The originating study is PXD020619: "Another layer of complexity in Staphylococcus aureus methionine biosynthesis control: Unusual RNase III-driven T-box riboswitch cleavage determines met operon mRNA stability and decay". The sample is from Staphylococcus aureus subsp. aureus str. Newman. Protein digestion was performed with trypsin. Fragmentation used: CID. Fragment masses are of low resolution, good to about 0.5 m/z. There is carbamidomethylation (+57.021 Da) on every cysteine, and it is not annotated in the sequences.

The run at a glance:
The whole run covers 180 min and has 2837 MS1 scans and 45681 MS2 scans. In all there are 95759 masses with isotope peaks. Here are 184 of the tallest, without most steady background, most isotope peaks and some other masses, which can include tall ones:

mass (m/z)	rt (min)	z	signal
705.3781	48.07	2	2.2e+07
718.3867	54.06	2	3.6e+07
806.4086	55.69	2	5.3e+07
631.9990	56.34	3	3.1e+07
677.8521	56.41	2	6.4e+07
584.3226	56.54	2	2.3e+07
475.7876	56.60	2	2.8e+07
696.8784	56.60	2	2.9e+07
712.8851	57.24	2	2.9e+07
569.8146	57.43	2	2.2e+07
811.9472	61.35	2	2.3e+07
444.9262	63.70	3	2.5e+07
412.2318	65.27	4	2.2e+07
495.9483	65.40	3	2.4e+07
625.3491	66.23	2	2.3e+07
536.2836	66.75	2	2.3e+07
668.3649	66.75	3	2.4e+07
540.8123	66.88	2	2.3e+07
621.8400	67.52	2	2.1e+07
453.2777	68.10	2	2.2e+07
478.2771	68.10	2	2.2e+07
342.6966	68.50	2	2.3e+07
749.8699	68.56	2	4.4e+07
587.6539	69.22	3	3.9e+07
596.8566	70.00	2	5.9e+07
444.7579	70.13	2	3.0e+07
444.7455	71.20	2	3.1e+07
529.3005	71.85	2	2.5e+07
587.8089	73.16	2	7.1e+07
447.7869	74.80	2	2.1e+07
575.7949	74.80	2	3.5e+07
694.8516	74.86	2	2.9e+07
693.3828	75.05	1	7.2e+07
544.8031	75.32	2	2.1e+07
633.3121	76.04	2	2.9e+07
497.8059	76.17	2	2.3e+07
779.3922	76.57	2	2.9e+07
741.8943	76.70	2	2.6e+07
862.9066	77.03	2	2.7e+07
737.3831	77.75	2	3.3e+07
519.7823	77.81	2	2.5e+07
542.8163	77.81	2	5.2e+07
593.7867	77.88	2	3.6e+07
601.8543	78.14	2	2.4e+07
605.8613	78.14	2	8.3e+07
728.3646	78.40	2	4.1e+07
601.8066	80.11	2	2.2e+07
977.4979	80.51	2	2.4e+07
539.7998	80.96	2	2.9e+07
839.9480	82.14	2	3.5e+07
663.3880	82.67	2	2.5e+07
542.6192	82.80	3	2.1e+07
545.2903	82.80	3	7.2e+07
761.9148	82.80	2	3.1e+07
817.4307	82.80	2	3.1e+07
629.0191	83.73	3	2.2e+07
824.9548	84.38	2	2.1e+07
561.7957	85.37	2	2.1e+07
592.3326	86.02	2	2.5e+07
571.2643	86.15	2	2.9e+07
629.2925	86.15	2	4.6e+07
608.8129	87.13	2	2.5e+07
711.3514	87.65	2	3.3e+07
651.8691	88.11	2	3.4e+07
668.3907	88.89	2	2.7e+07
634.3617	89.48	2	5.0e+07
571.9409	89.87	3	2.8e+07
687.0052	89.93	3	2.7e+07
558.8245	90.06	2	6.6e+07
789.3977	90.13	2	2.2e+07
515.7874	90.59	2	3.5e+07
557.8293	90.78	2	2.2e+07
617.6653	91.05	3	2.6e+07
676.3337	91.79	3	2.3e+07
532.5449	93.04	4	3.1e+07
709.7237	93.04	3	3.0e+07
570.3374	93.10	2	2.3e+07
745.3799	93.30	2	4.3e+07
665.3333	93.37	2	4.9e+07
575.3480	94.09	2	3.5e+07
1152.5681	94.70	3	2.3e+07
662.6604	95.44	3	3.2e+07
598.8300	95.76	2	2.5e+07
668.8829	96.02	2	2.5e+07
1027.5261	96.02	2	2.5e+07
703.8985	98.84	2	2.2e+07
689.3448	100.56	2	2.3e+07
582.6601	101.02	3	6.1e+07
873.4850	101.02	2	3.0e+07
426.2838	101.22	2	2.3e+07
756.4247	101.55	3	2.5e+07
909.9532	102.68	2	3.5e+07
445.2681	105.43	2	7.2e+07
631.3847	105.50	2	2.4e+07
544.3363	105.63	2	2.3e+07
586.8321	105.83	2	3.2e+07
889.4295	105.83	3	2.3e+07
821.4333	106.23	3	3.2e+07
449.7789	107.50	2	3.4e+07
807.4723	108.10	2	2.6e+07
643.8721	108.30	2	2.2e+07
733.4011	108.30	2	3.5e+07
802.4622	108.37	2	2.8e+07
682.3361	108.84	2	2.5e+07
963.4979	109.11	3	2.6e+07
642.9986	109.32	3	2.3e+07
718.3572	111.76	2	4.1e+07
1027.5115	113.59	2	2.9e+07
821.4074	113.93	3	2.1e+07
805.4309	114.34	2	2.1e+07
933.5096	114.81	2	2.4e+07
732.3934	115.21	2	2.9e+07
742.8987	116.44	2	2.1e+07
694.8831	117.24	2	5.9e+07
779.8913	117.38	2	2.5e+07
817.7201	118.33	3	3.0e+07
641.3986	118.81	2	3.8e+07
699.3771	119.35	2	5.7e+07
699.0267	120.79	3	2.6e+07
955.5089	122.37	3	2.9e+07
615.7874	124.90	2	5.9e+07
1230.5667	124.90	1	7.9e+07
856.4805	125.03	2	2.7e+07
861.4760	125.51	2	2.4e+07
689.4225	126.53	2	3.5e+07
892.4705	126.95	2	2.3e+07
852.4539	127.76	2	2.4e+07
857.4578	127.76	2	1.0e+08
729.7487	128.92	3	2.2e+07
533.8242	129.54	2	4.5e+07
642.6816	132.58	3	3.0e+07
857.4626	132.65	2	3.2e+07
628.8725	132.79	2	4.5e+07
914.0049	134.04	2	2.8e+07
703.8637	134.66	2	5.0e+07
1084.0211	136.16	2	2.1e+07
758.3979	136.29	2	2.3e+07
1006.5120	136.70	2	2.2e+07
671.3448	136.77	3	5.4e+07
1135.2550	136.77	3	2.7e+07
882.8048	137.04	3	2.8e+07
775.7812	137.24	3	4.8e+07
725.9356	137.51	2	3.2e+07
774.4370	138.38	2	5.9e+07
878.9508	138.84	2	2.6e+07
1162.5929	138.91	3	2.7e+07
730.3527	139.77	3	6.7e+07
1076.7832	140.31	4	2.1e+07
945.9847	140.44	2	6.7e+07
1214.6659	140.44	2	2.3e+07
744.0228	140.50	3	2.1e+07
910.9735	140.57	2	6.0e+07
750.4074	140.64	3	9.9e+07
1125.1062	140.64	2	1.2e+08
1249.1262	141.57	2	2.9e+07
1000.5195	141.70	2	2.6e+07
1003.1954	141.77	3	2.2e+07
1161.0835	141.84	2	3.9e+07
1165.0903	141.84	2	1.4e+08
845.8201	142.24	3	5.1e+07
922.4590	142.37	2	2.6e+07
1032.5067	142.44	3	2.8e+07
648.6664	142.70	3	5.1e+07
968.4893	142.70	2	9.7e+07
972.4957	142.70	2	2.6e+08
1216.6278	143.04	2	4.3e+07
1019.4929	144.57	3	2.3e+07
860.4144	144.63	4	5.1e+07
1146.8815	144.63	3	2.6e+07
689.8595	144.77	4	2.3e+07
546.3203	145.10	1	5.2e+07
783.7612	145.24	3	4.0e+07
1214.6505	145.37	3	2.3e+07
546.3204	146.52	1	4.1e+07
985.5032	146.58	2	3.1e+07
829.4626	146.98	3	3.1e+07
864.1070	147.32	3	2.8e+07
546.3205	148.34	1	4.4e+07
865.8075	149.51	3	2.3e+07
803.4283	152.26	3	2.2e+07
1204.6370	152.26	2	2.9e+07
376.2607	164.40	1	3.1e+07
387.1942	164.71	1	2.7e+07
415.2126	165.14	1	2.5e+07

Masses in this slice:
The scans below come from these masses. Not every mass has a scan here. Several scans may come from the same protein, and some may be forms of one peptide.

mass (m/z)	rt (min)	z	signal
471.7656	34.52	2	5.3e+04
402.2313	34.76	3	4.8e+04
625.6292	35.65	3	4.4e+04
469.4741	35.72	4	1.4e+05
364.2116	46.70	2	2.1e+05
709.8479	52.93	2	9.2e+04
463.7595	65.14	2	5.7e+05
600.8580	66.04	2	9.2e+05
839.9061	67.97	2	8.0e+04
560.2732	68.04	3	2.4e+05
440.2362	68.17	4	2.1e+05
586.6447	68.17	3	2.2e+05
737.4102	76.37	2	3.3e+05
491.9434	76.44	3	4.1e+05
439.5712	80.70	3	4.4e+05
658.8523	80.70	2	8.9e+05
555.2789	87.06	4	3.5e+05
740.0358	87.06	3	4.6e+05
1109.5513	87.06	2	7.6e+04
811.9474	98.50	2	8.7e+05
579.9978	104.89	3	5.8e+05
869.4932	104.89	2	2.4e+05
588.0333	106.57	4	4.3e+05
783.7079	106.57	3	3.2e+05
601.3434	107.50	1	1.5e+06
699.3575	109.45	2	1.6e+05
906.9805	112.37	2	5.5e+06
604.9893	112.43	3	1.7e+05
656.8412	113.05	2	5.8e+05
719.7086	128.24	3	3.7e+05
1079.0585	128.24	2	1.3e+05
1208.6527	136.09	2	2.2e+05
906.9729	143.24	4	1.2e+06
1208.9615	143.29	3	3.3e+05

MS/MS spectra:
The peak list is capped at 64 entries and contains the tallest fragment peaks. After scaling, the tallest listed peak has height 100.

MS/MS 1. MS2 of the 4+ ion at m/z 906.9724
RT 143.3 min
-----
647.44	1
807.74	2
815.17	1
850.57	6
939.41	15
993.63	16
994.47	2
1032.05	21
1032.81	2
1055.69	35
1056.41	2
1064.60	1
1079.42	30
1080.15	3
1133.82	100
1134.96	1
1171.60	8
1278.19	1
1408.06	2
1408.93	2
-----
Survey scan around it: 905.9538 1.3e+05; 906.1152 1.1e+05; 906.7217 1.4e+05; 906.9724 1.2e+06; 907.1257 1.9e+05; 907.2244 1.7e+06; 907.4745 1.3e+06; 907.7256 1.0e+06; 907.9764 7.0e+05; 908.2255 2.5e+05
Candidate: ILYAADYPYIEPEK(+8.01)LGVFLDELGLTDEEK(+8.01)EK(+8.01) (probable, 90%)
Protein: Amidohydrolase family protein (NWMN_2479, A0A0H3KJ04)
Peak labels:
939.41 y24+++
993.63 y25+++
1032.05 y26+++
1055.69 y27+++
1064.60 y9+
1079.42 y28+++
1133.82 y29+++
1171.60 y30+++

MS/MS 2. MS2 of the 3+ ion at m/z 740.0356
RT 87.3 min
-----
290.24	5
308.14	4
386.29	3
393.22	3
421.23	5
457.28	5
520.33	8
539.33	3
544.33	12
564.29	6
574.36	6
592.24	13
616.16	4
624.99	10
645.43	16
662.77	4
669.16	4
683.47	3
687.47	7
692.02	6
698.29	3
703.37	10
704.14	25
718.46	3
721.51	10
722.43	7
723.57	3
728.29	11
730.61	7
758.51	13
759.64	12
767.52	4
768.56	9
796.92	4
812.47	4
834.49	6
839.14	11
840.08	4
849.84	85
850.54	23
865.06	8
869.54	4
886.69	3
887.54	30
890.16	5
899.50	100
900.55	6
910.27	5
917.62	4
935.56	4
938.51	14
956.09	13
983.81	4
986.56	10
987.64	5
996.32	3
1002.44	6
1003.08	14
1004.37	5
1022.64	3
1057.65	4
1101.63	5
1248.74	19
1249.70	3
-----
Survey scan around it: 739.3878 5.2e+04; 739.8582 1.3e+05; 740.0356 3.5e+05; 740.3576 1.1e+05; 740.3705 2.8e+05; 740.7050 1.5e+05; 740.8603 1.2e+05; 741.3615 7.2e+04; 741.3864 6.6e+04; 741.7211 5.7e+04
Candidate: GSYIVYEPFVHPETDK(+8.01)YR(+10.01) (probable, 90%)
Protein: Propeptide, PepSY amd peptidase M4 (NWMN_1639, A0A0H3K8T7)
Peak labels:
308.14 b3+
421.23 b4+
520.33 b5+
704.14 y11++
768.56 y12++
849.84 y13++
899.50 y14++
956.09 y15++

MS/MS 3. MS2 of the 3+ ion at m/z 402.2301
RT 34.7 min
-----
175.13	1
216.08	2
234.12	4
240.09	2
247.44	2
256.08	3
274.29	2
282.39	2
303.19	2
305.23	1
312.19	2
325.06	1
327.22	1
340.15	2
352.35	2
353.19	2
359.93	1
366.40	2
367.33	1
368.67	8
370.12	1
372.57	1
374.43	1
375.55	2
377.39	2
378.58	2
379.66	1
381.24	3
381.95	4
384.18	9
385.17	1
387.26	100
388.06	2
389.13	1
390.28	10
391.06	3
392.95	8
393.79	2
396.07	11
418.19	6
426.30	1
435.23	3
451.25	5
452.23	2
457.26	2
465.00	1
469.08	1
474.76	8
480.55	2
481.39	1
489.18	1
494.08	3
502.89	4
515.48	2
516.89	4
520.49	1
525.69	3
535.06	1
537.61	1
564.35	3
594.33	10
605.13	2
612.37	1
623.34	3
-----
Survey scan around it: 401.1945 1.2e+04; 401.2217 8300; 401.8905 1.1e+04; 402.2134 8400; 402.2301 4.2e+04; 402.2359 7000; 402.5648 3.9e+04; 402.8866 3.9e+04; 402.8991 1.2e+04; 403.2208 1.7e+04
Candidate: ELK(+8.01)DEISNLK(+8.01) (secure, 98%)
Protein: Uncharacterized protein (GAY54_08260, A0AB73JHN8)
Peak labels:
312.19 b5++
368.67 b6++
396.07 prec-H2O+++
494.08 b4+
525.69 b9++
623.34 b5+

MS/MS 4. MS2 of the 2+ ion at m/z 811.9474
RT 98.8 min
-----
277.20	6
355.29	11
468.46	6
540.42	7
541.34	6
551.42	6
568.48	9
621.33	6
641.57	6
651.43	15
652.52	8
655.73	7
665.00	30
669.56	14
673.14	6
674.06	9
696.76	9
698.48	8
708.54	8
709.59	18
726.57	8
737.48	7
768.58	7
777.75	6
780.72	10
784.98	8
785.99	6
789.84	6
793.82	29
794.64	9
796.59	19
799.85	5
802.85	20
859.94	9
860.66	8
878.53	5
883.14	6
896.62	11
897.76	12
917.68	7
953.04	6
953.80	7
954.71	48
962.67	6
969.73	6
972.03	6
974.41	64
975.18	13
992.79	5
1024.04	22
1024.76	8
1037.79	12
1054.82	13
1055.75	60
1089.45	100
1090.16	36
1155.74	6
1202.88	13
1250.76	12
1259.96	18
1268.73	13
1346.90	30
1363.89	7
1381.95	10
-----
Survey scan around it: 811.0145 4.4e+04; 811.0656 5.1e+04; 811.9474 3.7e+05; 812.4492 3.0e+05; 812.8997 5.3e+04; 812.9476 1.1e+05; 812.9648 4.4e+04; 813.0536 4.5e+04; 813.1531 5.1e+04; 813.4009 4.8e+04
Candidate: YLSGFTGTSGALIISK(+8.01) (secure, 99%)
Protein: Proline dipeptidase (NWMN_1434, A0A0H3KCW8)
Peak labels:
277.20 b2+
355.29 y3+
468.46 y4+
540.42 a5+
551.42 b5-NH3+
568.48 b5+
641.57 a6+
651.43 b6-H2O+
665.00 y14-H2O++
669.56 b6+
674.06 y14++
698.48 a7+
708.54 b7-H2O+
709.59 y7+
726.57 b7+
796.59 y8+
802.85 prec-H2O++
896.62 b9-H2O+
897.76 y9+
954.71 y10+
1024.76 b11-H2O+
1037.79 y11-H2O+
1055.75 y11+
1155.74 b12+
1202.88 y12+
1250.76 b13-H2O+
1259.96 y13+
1268.73 b13+
1346.90 y14+
1363.89 b14-H2O+
1381.95 b14+

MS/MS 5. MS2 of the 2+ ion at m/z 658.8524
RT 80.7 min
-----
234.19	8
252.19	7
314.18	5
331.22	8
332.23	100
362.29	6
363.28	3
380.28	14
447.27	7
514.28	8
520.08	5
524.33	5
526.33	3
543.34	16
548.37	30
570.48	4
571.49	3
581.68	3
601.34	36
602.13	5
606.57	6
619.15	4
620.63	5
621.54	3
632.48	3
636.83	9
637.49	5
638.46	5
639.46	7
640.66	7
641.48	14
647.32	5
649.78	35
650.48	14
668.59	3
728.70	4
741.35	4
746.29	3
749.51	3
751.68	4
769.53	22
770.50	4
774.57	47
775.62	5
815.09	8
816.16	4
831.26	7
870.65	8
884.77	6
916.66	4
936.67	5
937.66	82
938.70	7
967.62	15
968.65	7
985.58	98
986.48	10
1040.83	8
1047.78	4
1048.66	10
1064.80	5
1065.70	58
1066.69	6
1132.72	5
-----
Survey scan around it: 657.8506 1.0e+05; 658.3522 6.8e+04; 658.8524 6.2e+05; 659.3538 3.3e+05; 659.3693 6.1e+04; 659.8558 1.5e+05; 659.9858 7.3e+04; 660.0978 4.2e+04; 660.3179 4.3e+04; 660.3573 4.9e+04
Candidate: DK(+8.01)QYLITDFR(+10.01) (secure, 99%)
Protein: Proline dipeptidase (NWMN_1434, A0A0H3KCW8)
Peak labels:
234.19 b2-H2O+
252.19 b2+
314.18 y2-H2O+
331.22 y5++
332.23 y2+
362.29 b3-H2O+
380.28 b3+
447.27 y3+
526.33 b4-NH3+
543.34 b4+
548.37 y4+
601.34 y9++
638.46 b5-H2O+
639.46 b5-NH3+
649.78 prec-H2O++
769.53 b6+
770.50 b6+ isotope
774.57 y6+
775.62 y6+ isotope
870.65 b7+
937.66 y7+
938.70 y7+ isotope
967.62 b8-H2O+
985.58 b8+
986.48 b8+ isotope
1048.66 y8-NH3+
1065.70 y8+
1066.69 y8+ isotope
1132.72 b9+

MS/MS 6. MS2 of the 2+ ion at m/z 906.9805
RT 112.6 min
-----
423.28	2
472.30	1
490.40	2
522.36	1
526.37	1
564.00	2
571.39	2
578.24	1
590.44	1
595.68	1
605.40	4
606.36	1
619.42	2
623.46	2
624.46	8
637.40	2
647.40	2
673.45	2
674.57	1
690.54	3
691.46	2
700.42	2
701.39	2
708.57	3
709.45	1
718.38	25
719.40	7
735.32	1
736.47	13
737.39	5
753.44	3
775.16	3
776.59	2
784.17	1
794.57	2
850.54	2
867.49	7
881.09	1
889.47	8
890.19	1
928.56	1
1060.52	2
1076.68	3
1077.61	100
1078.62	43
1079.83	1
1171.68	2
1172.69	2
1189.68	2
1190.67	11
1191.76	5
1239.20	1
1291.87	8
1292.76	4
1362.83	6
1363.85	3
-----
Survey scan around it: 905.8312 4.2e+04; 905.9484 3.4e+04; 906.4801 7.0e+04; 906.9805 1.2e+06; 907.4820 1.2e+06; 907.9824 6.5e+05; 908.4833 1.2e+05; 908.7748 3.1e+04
Candidate: FVGFATLPINEPEAAAR(+10.01) (secure, 99%)
Protein: Amidohydrolase family protein (NWMN_2479, A0A0H3KJ04)
Peak labels:
605.40 b6-H2O+
624.46 y6+
708.57 a7+
718.38 b7-H2O+
736.47 b7+
737.39 b7+ isotope
753.44 y7+
775.16 y15-H2O++
867.49 y8+
1077.61 y10+
1078.62 y10+ isotope
1190.67 y11+
1191.76 y11+ isotope
1291.87 y12+
1292.76 y12+ isotope
1362.83 y13+
1363.85 y13+ isotope

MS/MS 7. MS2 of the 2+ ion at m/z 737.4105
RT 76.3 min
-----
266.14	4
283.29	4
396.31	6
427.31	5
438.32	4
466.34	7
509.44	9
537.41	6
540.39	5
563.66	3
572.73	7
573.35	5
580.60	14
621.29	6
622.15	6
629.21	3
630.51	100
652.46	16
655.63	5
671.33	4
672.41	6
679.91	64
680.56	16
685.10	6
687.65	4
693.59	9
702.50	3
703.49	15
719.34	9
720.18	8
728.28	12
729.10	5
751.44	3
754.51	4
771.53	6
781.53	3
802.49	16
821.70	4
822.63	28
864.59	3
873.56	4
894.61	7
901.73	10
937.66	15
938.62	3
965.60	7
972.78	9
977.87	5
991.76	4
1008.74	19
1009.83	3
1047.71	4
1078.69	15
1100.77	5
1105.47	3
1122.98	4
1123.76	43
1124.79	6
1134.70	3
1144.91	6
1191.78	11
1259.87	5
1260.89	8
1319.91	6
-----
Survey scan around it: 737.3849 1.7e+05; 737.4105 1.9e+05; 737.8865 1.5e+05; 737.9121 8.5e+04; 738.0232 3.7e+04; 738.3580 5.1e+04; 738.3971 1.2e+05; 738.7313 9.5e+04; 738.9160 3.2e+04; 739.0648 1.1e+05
Candidate: DVK(+8.01)DADEIALIQK(+8.01) (secure, 99%)
Protein: Proline dipeptidase (NWMN_1434, A0A0H3KCW8)
Peak labels:
283.29 y2+
396.31 y3+
438.32 a4+
466.34 b4+
509.44 y4+
537.41 b5+
580.60 y5+
630.51 y11++
652.46 b6+
679.91 y12++
693.59 y6+
781.53 b7+
822.63 y7+
894.61 b8+
937.66 y8+
938.62 y8+ isotope
965.60 b9+
991.76 y9-NH3+
1008.74 y9+
1009.83 y9+ isotope
1078.69 b10+
1123.76 y10+
1124.79 y10+ isotope
1191.78 b11+
1259.87 y11+
1319.91 b12+

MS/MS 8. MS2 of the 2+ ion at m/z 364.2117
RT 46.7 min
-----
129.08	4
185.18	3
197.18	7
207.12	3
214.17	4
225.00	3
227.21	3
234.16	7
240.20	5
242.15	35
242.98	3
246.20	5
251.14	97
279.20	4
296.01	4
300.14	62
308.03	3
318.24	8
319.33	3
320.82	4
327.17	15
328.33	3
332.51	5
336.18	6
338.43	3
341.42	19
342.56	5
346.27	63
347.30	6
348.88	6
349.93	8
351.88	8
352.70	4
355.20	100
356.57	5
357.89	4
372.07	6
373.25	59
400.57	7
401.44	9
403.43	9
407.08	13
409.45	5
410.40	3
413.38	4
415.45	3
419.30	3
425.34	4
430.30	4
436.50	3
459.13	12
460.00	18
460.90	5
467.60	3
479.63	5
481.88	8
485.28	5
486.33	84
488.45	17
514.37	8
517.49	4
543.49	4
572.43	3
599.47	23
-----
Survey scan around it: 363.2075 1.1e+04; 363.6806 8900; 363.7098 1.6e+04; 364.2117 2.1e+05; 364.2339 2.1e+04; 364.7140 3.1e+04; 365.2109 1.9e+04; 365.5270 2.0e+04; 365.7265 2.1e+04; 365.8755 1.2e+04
Candidate: GALIMGR(+10.01) (secure, 99%)
Protein: Amidohydrolase family protein (NWMN_2479, A0A0H3KJ04)
Peak labels:
129.08 b2+
185.18 y1+
214.17 a3+
242.15 y2+ or b3+
300.14 y5++
373.25 y3+
486.33 y4+
543.49 b6+
599.47 y5+

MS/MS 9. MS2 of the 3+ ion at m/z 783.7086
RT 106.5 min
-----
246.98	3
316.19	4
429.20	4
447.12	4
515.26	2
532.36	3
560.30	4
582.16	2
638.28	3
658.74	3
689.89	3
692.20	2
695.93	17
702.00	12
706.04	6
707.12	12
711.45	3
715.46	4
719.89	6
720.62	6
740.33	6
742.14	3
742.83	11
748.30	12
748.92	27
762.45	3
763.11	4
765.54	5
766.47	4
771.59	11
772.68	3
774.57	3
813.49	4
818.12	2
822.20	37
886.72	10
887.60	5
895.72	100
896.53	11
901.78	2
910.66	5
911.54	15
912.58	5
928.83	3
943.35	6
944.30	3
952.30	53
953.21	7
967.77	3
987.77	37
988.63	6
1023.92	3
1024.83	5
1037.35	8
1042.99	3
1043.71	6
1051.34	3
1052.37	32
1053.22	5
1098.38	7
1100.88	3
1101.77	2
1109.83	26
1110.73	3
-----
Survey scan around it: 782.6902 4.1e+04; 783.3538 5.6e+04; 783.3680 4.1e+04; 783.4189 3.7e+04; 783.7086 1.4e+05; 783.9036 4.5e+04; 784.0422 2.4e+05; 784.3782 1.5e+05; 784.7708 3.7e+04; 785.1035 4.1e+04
Candidate: MDEALFTEHLNHPVSYYFK(+8.01) (secure, 99%)
Protein: Amidohydrolase family protein (NWMN_2479, A0A0H3KJ04)
Peak labels:
246.98 b2+
429.20 b4-H2O+
447.12 b4+
560.30 b5+
695.93 y17-H2O+++
702.00 y17+++
707.12 y11++ or b6+
715.46 y5+
719.89 b12++
771.59 y12++
818.12 b14++
822.20 y13++
886.72 y14-H2O++
895.72 y14++
911.54 y7+
912.58 y7+ isotope
952.30 y15++
987.77 y16++
1052.37 y17++
1109.83 y18++

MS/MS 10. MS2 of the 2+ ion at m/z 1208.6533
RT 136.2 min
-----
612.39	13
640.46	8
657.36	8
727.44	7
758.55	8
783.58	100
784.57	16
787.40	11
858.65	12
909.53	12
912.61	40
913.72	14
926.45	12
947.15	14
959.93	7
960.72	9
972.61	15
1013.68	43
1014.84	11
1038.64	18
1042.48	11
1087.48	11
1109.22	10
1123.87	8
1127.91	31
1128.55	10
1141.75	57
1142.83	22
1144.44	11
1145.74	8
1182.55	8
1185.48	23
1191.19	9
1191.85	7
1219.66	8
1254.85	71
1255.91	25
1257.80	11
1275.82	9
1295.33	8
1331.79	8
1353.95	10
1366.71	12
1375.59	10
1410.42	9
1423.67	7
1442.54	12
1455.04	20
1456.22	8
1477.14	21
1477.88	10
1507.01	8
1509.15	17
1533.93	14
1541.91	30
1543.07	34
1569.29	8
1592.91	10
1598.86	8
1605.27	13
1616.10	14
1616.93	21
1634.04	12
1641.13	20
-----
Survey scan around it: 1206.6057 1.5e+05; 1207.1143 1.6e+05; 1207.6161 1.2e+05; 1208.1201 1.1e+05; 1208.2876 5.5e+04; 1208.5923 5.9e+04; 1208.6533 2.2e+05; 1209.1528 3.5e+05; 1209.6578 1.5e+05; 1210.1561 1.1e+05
Candidate: TTIAQNFVSTVIQTEPSTSLIR(+10.01) (probable, 90%)
Protein: Methionine import ATP-binding protein MetN 1 (metN1, Q99WE1)
Peak labels:
612.39 b6-NH3+
758.55 b7-H2O+
783.58 y7+
784.57 y7+ isotope
858.65 b8-NH3+
912.61 y8+
913.72 y8+ isotope
1013.68 y9+
1014.84 y9+ isotope
1141.75 y10+
1142.83 y10+ isotope
1145.74 b11-NH3+
1254.85 y11+
1255.91 y11+ isotope
1257.80 b12-H2O+
1275.82 b12+
1353.95 y12+
1455.04 y13+
1456.22 y13+ isotope
1541.91 y14+
1543.07 y14+ isotope
1616.93 b15-NH3+
1634.04 b15+
1641.13 y15+

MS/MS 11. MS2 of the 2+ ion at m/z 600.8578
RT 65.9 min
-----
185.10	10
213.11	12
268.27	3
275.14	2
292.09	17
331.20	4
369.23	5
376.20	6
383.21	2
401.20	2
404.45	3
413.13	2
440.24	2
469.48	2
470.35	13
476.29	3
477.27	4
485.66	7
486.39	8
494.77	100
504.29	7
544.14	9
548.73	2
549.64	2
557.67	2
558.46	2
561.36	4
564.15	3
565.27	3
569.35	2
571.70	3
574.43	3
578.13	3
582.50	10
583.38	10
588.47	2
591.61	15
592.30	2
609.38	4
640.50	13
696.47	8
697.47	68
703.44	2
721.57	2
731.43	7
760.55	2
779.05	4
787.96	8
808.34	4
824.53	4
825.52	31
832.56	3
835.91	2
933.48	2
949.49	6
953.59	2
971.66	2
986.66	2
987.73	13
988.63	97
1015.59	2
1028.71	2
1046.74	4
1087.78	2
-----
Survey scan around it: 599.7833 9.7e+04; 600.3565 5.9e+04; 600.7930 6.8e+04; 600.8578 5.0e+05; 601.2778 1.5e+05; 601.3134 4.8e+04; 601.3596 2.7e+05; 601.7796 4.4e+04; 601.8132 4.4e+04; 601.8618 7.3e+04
Candidate: LVYQGGITTIK(+8.01) (secure, 99%)
Protein: Propeptide, PepSY amd peptidase M4 (NWMN_1639, A0A0H3K8T7)
Peak labels:
185.10 a2+
213.11 b2+
268.27 y2+
292.09 y5++
369.23 y3+
376.20 b3+
470.35 y4+
476.29 a4+
486.39 b4-H2O+
494.77 y9++
504.29 b4+
561.36 b5+
583.38 y5+
591.61 prec-H2O++
640.50 y6+
697.47 y7+
703.44 a7+
731.43 b7+
825.52 y8+
832.56 b8+
933.48 b9+
988.63 y9+
1046.74 b10+
1087.78 y10+

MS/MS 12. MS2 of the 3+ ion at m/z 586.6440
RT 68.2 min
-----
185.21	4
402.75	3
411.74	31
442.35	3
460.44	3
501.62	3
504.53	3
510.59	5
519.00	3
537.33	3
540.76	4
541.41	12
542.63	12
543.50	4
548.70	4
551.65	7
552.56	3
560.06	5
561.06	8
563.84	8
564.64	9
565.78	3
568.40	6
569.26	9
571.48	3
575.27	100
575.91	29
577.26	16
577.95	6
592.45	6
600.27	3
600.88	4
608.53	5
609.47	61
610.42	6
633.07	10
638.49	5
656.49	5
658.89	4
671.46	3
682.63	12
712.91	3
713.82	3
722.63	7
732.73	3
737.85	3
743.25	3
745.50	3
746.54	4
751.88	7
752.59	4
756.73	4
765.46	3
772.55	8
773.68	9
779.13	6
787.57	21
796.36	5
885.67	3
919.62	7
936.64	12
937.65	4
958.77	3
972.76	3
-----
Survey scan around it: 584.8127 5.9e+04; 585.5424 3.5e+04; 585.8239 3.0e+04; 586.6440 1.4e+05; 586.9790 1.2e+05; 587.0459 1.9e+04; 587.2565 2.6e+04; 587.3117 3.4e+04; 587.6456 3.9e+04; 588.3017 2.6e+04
Candidate: NNR(+10.01)VDIVDR(+10.01)DVWAR(+10.01) (secure, 99%)
Protein: Ferrichrome ABC transporter lipoprotein (NWMN_2078, A0A0H3K9U6)
Peak labels:
185.21 y1+
442.35 y3+
519.00 y8++
541.41 y4+
575.27 y9++
592.45 b5-NH3+
609.47 b5+ or b10++
633.07 y10++
638.49 y5-H2O+
656.49 y5+
682.63 y11++
722.63 b6+
787.57 b13++
936.64 b8+

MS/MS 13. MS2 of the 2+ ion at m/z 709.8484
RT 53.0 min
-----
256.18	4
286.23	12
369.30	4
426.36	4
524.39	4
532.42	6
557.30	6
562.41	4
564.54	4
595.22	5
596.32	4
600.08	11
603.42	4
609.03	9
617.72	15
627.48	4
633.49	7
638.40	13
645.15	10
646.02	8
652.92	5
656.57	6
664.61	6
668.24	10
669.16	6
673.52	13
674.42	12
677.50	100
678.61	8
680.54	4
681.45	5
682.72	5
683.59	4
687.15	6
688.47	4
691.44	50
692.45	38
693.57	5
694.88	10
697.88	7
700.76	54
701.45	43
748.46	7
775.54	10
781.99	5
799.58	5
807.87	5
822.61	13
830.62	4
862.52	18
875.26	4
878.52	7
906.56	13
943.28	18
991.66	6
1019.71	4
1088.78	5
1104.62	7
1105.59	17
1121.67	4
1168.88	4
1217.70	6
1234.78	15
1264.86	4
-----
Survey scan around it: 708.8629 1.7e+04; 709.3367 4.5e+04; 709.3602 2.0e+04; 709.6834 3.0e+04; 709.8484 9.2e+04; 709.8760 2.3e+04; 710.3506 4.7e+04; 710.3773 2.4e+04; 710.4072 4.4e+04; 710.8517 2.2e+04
Candidate: AIENENDTYLTK(+8.01) (secure, 99%)
Protein: Holliday junction branch migration complex subunit RuvA (ruvA, A6QHI4)
Peak labels:
256.18 y2+
286.23 a3+
369.30 y3+
532.42 y4+
557.30 b5+
609.03 y10-H2O++
617.72 y10++
633.49 y5+
700.76 prec-H2O++
748.46 y6+
862.52 y7+
991.66 y8+
1105.59 y9+
1217.70 y10-NH3+
1234.78 y10+

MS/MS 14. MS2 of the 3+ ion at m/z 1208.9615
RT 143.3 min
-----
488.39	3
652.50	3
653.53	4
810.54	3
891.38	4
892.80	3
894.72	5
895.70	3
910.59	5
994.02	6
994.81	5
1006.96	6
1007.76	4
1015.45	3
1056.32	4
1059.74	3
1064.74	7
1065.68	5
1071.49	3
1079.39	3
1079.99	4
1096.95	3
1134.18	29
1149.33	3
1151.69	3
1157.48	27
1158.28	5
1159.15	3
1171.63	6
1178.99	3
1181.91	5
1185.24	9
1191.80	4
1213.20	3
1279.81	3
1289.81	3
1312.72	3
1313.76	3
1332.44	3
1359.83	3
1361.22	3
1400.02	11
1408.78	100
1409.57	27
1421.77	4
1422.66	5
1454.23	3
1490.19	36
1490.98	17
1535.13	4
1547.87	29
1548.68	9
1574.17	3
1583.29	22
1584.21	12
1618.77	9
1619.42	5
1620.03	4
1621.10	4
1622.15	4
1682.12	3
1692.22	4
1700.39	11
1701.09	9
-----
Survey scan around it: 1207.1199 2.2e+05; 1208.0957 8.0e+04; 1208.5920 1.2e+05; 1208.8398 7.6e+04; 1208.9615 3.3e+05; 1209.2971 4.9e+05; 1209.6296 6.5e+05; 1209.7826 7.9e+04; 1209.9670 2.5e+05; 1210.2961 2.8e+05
Candidate: ILYAADYPYIEPEK(+8.01)LGVFLDELGLTDEEK(+8.01)EK(+8.01) (secure, 99%)
Protein: Amidohydrolase family protein (NWMN_2479, A0A0H3KJ04)
Peak labels:
810.54 b7+
891.38 y15++
1064.74 y9+
1065.68 y9+ isotope
1157.48 y20++
1289.81 y11-NH3+
1312.72 b11+
1313.76 b11+ isotope
1359.83 y23++
1421.77 y12+
1422.66 y12+ isotope
1490.19 y25++
1583.29 y27++
1618.77 y28++
1682.12 y14+

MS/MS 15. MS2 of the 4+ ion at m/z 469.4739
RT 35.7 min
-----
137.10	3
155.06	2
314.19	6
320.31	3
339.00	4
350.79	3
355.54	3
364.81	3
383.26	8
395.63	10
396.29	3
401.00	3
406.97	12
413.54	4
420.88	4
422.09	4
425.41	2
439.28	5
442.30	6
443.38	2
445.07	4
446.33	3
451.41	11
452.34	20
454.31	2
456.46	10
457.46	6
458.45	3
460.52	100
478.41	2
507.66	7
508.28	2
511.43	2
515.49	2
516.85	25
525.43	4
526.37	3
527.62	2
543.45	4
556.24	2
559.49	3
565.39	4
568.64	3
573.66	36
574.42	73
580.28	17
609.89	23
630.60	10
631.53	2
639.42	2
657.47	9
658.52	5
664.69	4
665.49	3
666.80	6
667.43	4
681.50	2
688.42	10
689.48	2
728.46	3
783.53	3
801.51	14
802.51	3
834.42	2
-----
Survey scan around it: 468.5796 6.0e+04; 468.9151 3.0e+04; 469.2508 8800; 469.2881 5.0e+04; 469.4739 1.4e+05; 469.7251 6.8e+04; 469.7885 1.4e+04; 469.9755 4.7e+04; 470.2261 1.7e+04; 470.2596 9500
Candidate: K(+8.01)TGFTNADELSHHDER(+10.01) (secure, 99%)
Protein: Amidohydrolase family protein (NWMN_2479, A0A0H3KJ04)
Peak labels:
314.19 y2+
395.63 y6++
406.97 y10+++
442.30 b4+
443.38 b4+ isotope
452.34 y7++
516.85 y8++
574.42 y9++
580.28 y15+++
609.89 y10++
639.42 b6-H2O+
657.47 b6+
658.52 b6+ isotope
728.46 b7+

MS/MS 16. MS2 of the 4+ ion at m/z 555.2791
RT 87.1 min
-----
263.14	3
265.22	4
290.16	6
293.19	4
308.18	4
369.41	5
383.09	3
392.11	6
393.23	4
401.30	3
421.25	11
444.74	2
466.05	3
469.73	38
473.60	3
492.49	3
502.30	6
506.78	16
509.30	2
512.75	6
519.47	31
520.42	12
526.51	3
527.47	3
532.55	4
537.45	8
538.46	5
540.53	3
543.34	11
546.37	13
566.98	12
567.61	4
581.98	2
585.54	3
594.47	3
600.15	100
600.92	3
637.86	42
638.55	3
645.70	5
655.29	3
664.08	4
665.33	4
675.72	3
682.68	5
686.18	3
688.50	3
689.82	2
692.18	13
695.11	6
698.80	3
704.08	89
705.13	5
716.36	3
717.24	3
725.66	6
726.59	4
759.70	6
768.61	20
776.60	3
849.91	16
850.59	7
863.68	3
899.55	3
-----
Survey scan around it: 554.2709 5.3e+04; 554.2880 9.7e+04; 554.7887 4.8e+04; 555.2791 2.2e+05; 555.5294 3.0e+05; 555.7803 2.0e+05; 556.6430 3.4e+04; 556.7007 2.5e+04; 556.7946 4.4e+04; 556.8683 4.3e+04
The same neutral mass as scan 2, in a different charge state and at about the same time. Shared peaks include that scan's b3+, b4+, y11++, y12++ and y13++.
Candidate: GSYIVYEPFVHPETDK(+8.01)YR(+10.01) (secure, 99%)
Protein: Propeptide, PepSY amd peptidase M4 (NWMN_1639, A0A0H3K8T7)
Peak labels:
308.18 b3+
421.25 b4+
469.73 y11+++
506.78 y12-H2O+++
566.98 y13+++
600.15 y14+++
637.86 y15+++ or b11-H2O++
692.18 y16+++
704.08 y11++
768.61 y12++
849.91 y13++

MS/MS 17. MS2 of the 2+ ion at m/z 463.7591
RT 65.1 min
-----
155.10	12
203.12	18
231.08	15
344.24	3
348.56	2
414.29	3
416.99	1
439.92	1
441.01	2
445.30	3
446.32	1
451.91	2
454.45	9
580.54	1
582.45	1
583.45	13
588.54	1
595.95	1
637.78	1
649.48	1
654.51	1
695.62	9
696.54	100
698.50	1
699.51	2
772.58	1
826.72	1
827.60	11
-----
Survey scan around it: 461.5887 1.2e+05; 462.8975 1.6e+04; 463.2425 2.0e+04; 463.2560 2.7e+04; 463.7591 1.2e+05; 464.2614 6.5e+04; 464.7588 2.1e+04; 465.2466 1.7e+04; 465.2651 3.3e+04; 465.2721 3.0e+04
Candidate: VMLEGLEK(+8.01) (secure, 99%)
Protein: Amidohydrolase family protein (NWMN_2479, A0A0H3KJ04)
Peak labels:
155.10 y1+
203.12 a2+
231.08 b2+
344.24 b3+
414.29 y7++
445.30 a4+
454.45 y4+
583.45 y5+
696.54 y6+
827.60 y7+

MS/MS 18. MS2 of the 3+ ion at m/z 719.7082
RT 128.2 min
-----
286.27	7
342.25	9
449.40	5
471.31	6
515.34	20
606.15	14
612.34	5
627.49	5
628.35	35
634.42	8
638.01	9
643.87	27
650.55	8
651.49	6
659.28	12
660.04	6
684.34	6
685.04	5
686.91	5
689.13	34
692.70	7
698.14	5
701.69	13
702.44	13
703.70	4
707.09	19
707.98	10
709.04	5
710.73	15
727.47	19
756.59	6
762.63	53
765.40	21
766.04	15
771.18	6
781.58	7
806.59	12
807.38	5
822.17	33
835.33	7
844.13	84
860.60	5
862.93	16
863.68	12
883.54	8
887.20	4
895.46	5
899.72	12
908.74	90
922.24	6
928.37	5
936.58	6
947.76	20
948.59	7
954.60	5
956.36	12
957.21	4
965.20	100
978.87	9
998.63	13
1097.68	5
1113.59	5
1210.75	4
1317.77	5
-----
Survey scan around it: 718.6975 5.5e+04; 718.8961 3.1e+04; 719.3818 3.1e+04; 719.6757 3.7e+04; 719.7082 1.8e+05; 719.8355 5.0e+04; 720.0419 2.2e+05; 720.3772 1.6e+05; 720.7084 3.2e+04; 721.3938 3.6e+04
Candidate: DIIEYFR(+10.01)PGDTLVLNDTR(+10.01) (secure, 99%)
Protein: S-adenosylmethionine:tRNA ribosyltransferase-isomerase (queA, A6QHI2)
Peak labels:
286.27 y2+
342.25 b3+
471.31 b4+
515.34 y4+
606.15 y11++ or y15+++
628.35 y5+
634.42 b5+
643.87 y16+++
659.28 b11++
689.13 y12++
707.09 b12-H2O++
727.47 y6+
762.63 y13++
765.40 b13++
781.58 b6+
822.17 b14++
844.13 y14++
899.72 y15-H2O++
908.74 y15++
936.58 b16++
947.76 b7+
948.59 b7+ isotope
965.20 y16++
1113.59 y10+
1210.75 y11+
1317.77 b11+

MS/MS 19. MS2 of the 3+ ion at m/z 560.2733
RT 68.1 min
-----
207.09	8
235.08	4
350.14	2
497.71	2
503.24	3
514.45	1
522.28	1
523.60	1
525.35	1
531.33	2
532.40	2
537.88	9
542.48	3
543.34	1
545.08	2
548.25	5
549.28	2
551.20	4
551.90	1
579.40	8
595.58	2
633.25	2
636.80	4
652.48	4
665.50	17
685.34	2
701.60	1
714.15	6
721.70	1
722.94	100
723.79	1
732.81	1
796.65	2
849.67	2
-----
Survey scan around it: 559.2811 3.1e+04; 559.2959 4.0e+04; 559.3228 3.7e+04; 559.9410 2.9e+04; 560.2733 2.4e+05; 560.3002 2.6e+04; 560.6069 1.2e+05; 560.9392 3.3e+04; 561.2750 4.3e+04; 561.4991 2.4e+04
Candidate: SFDGDYK(+8.01)QNINSFK(+8.01) (secure, 99%)
Protein: Ferrichrome ABC transporter lipoprotein (NWMN_2078, A0A0H3K9U6)
Peak labels:
207.09 a2+
235.08 b2+
350.14 b3+
503.24 y4+
532.40 b9++
579.40 y9++
665.50 y11++
685.34 b6+
722.94 y12++
796.65 y13++

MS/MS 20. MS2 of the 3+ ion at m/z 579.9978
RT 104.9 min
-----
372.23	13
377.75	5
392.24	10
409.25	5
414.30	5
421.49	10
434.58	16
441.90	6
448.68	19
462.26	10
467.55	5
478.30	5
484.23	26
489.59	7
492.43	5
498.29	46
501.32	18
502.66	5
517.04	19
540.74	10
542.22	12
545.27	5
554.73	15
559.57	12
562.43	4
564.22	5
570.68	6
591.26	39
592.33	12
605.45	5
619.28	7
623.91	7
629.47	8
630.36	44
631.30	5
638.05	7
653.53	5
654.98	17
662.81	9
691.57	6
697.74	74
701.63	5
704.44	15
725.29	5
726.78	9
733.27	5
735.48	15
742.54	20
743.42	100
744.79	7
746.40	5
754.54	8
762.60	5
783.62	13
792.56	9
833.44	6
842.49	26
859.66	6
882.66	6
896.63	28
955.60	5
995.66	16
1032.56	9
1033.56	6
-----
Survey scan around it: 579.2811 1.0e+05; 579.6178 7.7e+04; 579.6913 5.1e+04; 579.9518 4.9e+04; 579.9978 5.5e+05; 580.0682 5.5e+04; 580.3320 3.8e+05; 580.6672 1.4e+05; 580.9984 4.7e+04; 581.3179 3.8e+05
Candidate: LK(+8.01)EIYQIVLESQMK(+8.01) (secure, 99%)
Protein: Proline dipeptidase (NWMN_1434, A0A0H3KCW8)
Peak labels:
372.23 y6++
392.24 b6++
414.30 y3+
448.68 b7++
478.30 y8++
492.43 b4+
498.29 b8++
501.32 y4+
623.91 y10++
630.36 y5+
631.30 y5+ isotope
662.81 b11++
743.42 y6+
783.62 b13-H2O++ or b6+
792.56 b13++
842.49 y7+
896.63 b7+
955.60 y8+
995.66 b8+

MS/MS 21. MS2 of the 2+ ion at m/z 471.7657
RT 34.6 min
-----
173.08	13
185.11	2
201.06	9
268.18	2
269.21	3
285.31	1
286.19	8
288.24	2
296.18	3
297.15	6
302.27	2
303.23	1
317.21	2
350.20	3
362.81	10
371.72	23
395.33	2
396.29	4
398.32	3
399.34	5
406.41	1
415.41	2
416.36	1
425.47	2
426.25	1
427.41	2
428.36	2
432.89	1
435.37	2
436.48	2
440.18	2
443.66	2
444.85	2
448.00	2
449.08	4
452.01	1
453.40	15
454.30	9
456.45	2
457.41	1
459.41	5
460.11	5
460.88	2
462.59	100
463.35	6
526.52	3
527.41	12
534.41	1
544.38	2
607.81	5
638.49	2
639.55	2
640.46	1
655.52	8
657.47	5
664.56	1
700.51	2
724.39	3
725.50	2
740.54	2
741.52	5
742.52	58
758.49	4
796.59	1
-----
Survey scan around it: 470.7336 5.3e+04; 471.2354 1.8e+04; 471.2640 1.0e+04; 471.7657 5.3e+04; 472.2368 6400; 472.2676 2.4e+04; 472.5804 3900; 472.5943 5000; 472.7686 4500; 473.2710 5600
Candidate: SLSQQITR(+10.01) (secure, 99%)
Protein: Uncharacterized protein (NWMN_0559, A0A0H3KEQ6)
Peak labels:
173.08 a2+
201.06 b2+
269.21 y2-NH3+
286.19 y2+
362.81 y6-H2O++
371.72 y6++
398.32 b4-H2O+
462.59 prec-H2O++
527.41 y4+
544.38 b5+
638.49 y5-NH3+
655.52 y5+
657.47 b6+
724.39 y6-H2O+
740.54 b7-H2O+
741.52 b7-NH3+
742.52 y6+
758.49 b7+

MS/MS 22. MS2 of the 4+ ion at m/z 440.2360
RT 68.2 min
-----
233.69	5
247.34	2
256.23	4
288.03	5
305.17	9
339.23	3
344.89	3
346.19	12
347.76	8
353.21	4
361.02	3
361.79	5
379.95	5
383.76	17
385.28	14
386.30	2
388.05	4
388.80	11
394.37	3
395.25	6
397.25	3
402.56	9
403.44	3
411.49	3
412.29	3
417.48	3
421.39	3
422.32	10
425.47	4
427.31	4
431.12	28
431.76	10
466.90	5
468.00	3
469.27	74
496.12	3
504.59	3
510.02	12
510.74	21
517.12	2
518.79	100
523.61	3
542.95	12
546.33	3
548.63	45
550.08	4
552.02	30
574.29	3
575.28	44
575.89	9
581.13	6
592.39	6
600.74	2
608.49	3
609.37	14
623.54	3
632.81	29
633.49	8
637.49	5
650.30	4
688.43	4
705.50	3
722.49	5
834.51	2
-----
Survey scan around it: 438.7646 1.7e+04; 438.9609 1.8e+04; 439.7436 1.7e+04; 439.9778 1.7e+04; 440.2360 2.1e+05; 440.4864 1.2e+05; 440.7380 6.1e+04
The same neutral mass as scan 12, at another charge and at about the same time. Recurring here: that scan's b6+, y8++, y9++ and y10++.
Candidate: NNR(+10.01)VDIVDR(+10.01)DVWAR(+10.01) (secure, 99%)
Protein: Ferrichrome ABC transporter lipoprotein (NWMN_2078, A0A0H3K9U6)
Peak labels:
256.23 y2+
305.17 b5++
346.19 y8+++
395.25 b3+
422.32 y10+++
518.79 y8++
542.95 b9-H2O++ or y13-H2O+++
548.63 y13+++
552.02 b9++
575.28 y9++
609.37 b5+ or b10++
632.81 y10++
722.49 b6+

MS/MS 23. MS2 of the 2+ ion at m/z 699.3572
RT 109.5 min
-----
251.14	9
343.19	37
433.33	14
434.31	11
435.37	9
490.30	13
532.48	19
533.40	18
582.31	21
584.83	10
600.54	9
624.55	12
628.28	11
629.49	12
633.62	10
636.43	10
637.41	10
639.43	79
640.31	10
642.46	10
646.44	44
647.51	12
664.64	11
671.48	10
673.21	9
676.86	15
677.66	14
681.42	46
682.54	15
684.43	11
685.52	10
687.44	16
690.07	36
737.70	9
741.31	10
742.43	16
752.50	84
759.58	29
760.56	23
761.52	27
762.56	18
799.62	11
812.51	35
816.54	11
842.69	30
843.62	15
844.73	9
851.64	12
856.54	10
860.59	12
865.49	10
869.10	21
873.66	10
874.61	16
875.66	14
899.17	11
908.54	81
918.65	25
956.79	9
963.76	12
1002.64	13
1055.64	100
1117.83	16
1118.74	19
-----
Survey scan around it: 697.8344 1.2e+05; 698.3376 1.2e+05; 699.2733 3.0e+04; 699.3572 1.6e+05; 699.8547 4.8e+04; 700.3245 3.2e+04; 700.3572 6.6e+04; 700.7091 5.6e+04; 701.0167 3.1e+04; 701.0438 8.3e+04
Candidate: NDIFGVIGYSGAGK (secure, 99%)
Protein: Methionine import ATP-binding protein MetN 1 (metN1, Q99WE1)
Peak labels:
343.19 b3+
490.30 b4+
582.31 y6+
639.43 y7+
640.31 y7+ isotope
642.46 y13++
646.44 b6+
647.51 b6+ isotope
690.07 prec-H2O++
742.43 b7-NH3+
752.50 y8+
759.58 b7+
816.54 b8+
851.64 y9+
908.54 y10+
1055.64 y11+

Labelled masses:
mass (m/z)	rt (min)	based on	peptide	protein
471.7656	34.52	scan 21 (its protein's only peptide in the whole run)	SLSQQITR(+10.01)	Uncharacterized protein (A0A0H3KEQ6) (rests on one peptide)
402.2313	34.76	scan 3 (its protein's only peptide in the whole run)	ELK(+8.01)DEISNLK(+8.01)	Uncharacterized protein (A0AB73JHN8) (rests on one peptide)
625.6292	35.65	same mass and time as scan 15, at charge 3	K(+8.01)TGFTNADELSHHDER(+10.01)	Amidohydrolase family protein (A0A0H3KJ04)
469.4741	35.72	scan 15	K(+8.01)TGFTNADELSHHDER(+10.01)	Amidohydrolase family protein (A0A0H3KJ04)
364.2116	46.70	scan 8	GALIMGR(+10.01)	Amidohydrolase family protein (A0A0H3KJ04)
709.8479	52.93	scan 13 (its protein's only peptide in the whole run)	AIENENDTYLTK(+8.01)	ruvA (rests on one peptide)
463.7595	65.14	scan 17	VMLEGLEK(+8.01)	Amidohydrolase family protein (A0A0H3KJ04)
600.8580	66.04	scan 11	LVYQGGITTIK(+8.01)	Propeptide, PepSY amd peptidase M4 (A0A0H3K8T7)
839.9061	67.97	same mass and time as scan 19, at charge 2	SFDGDYK(+8.01)QNINSFK(+8.01)	Ferrichrome ABC transporter lipoprotein (A0A0H3K9U6)
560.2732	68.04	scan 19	SFDGDYK(+8.01)QNINSFK(+8.01)	Ferrichrome ABC transporter lipoprotein (A0A0H3K9U6)
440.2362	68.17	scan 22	NNR(+10.01)VDIVDR(+10.01)DVWAR(+10.01)	Ferrichrome ABC transporter lipoprotein (A0A0H3K9U6)
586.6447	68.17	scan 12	NNR(+10.01)VDIVDR(+10.01)DVWAR(+10.01)	Ferrichrome ABC transporter lipoprotein (A0A0H3K9U6)
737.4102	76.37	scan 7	DVK(+8.01)DADEIALIQK(+8.01)	Proline dipeptidase (A0A0H3KCW8)
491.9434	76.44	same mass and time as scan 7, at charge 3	DVK(+8.01)DADEIALIQK(+8.01)	Proline dipeptidase (A0A0H3KCW8)
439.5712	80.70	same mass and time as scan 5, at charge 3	DK(+8.01)QYLITDFR(+10.01)	Proline dipeptidase (A0A0H3KCW8)
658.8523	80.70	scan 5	DK(+8.01)QYLITDFR(+10.01)	Proline dipeptidase (A0A0H3KCW8)
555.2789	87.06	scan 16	GSYIVYEPFVHPETDK(+8.01)YR(+10.01)	Propeptide, PepSY amd peptidase M4 (A0A0H3K8T7)
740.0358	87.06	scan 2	GSYIVYEPFVHPETDK(+8.01)YR(+10.01)	Propeptide, PepSY amd peptidase M4 (A0A0H3K8T7)
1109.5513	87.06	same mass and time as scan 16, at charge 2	GSYIVYEPFVHPETDK(+8.01)YR(+10.01)	Propeptide, PepSY amd peptidase M4 (A0A0H3K8T7)
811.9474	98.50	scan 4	YLSGFTGTSGALIISK(+8.01)	Proline dipeptidase (A0A0H3KCW8)
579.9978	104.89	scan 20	LK(+8.01)EIYQIVLESQMK(+8.01)	Proline dipeptidase (A0A0H3KCW8)
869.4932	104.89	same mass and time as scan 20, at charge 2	LK(+8.01)EIYQIVLESQMK(+8.01)	Proline dipeptidase (A0A0H3KCW8)
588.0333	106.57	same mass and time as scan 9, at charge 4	MDEALFTEHLNHPVSYYFK(+8.01)	Amidohydrolase family protein (A0A0H3KJ04)
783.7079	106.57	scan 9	MDEALFTEHLNHPVSYYFK(+8.01)	Amidohydrolase family protein (A0A0H3KJ04)
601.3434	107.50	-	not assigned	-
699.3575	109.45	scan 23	NDIFGVIGYSGAGK	metN1
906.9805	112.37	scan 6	FVGFATLPINEPEAAAR(+10.01)	Amidohydrolase family protein (A0A0H3KJ04)
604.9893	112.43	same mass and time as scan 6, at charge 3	FVGFATLPINEPEAAAR(+10.01)	Amidohydrolase family protein (A0A0H3KJ04)
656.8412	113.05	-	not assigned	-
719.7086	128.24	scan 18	DIIEYFR(+10.01)PGDTLVLNDTR(+10.01)	queA
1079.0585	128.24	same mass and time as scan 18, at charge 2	DIIEYFR(+10.01)PGDTLVLNDTR(+10.01)	queA
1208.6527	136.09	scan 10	TTIAQNFVSTVIQTEPSTSLIR(+10.01)	metN1
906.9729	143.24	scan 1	ILYAADYPYIEPEK(+8.01)LGVFLDELGLTDEEK(+8.01)EK(+8.01)	Amidohydrolase family protein (A0A0H3KJ04)
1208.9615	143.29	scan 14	ILYAADYPYIEPEK(+8.01)LGVFLDELGLTDEEK(+8.01)EK(+8.01)	Amidohydrolase family protein (A0A0H3KJ04)

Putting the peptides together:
- Scans 1, 6, 8, 9, 14, 15 and 17: 6 peptides of Amidohydrolase family protein (NWMN_2479, A0A0H3KJ04). These scans cover residues 34-57, 108-124, 137-143, 244-262 and 290-320 of its 336 residues.
- Scans 2, 11 and 16: 2 peptides of Propeptide, PepSY amd peptidase M4 (NWMN_1639, A0A0H3K8T7). These scans cover residues 51-79 of its 103 residues.
- Scans 4, 5, 7 and 20: 4 peptides of Proline dipeptidase (NWMN_1434, A0A0H3KCW8). These scans cover residues 29-54, 125-137 and 236-249 of its 353 residues.
- Scans 10 and 23: 2 peptides of Methionine import ATP-binding protein MetN 1 (metN1, Q99WE1). These scans cover residues 31-44 and 234-255 of its 341 residues.
- Scans 12, 19 and 22: 2 peptides of Ferrichrome ABC transporter lipoprotein (NWMN_2078, A0A0H3K9U6). These scans cover residues 145-158 and 291-304 of its 327 residues.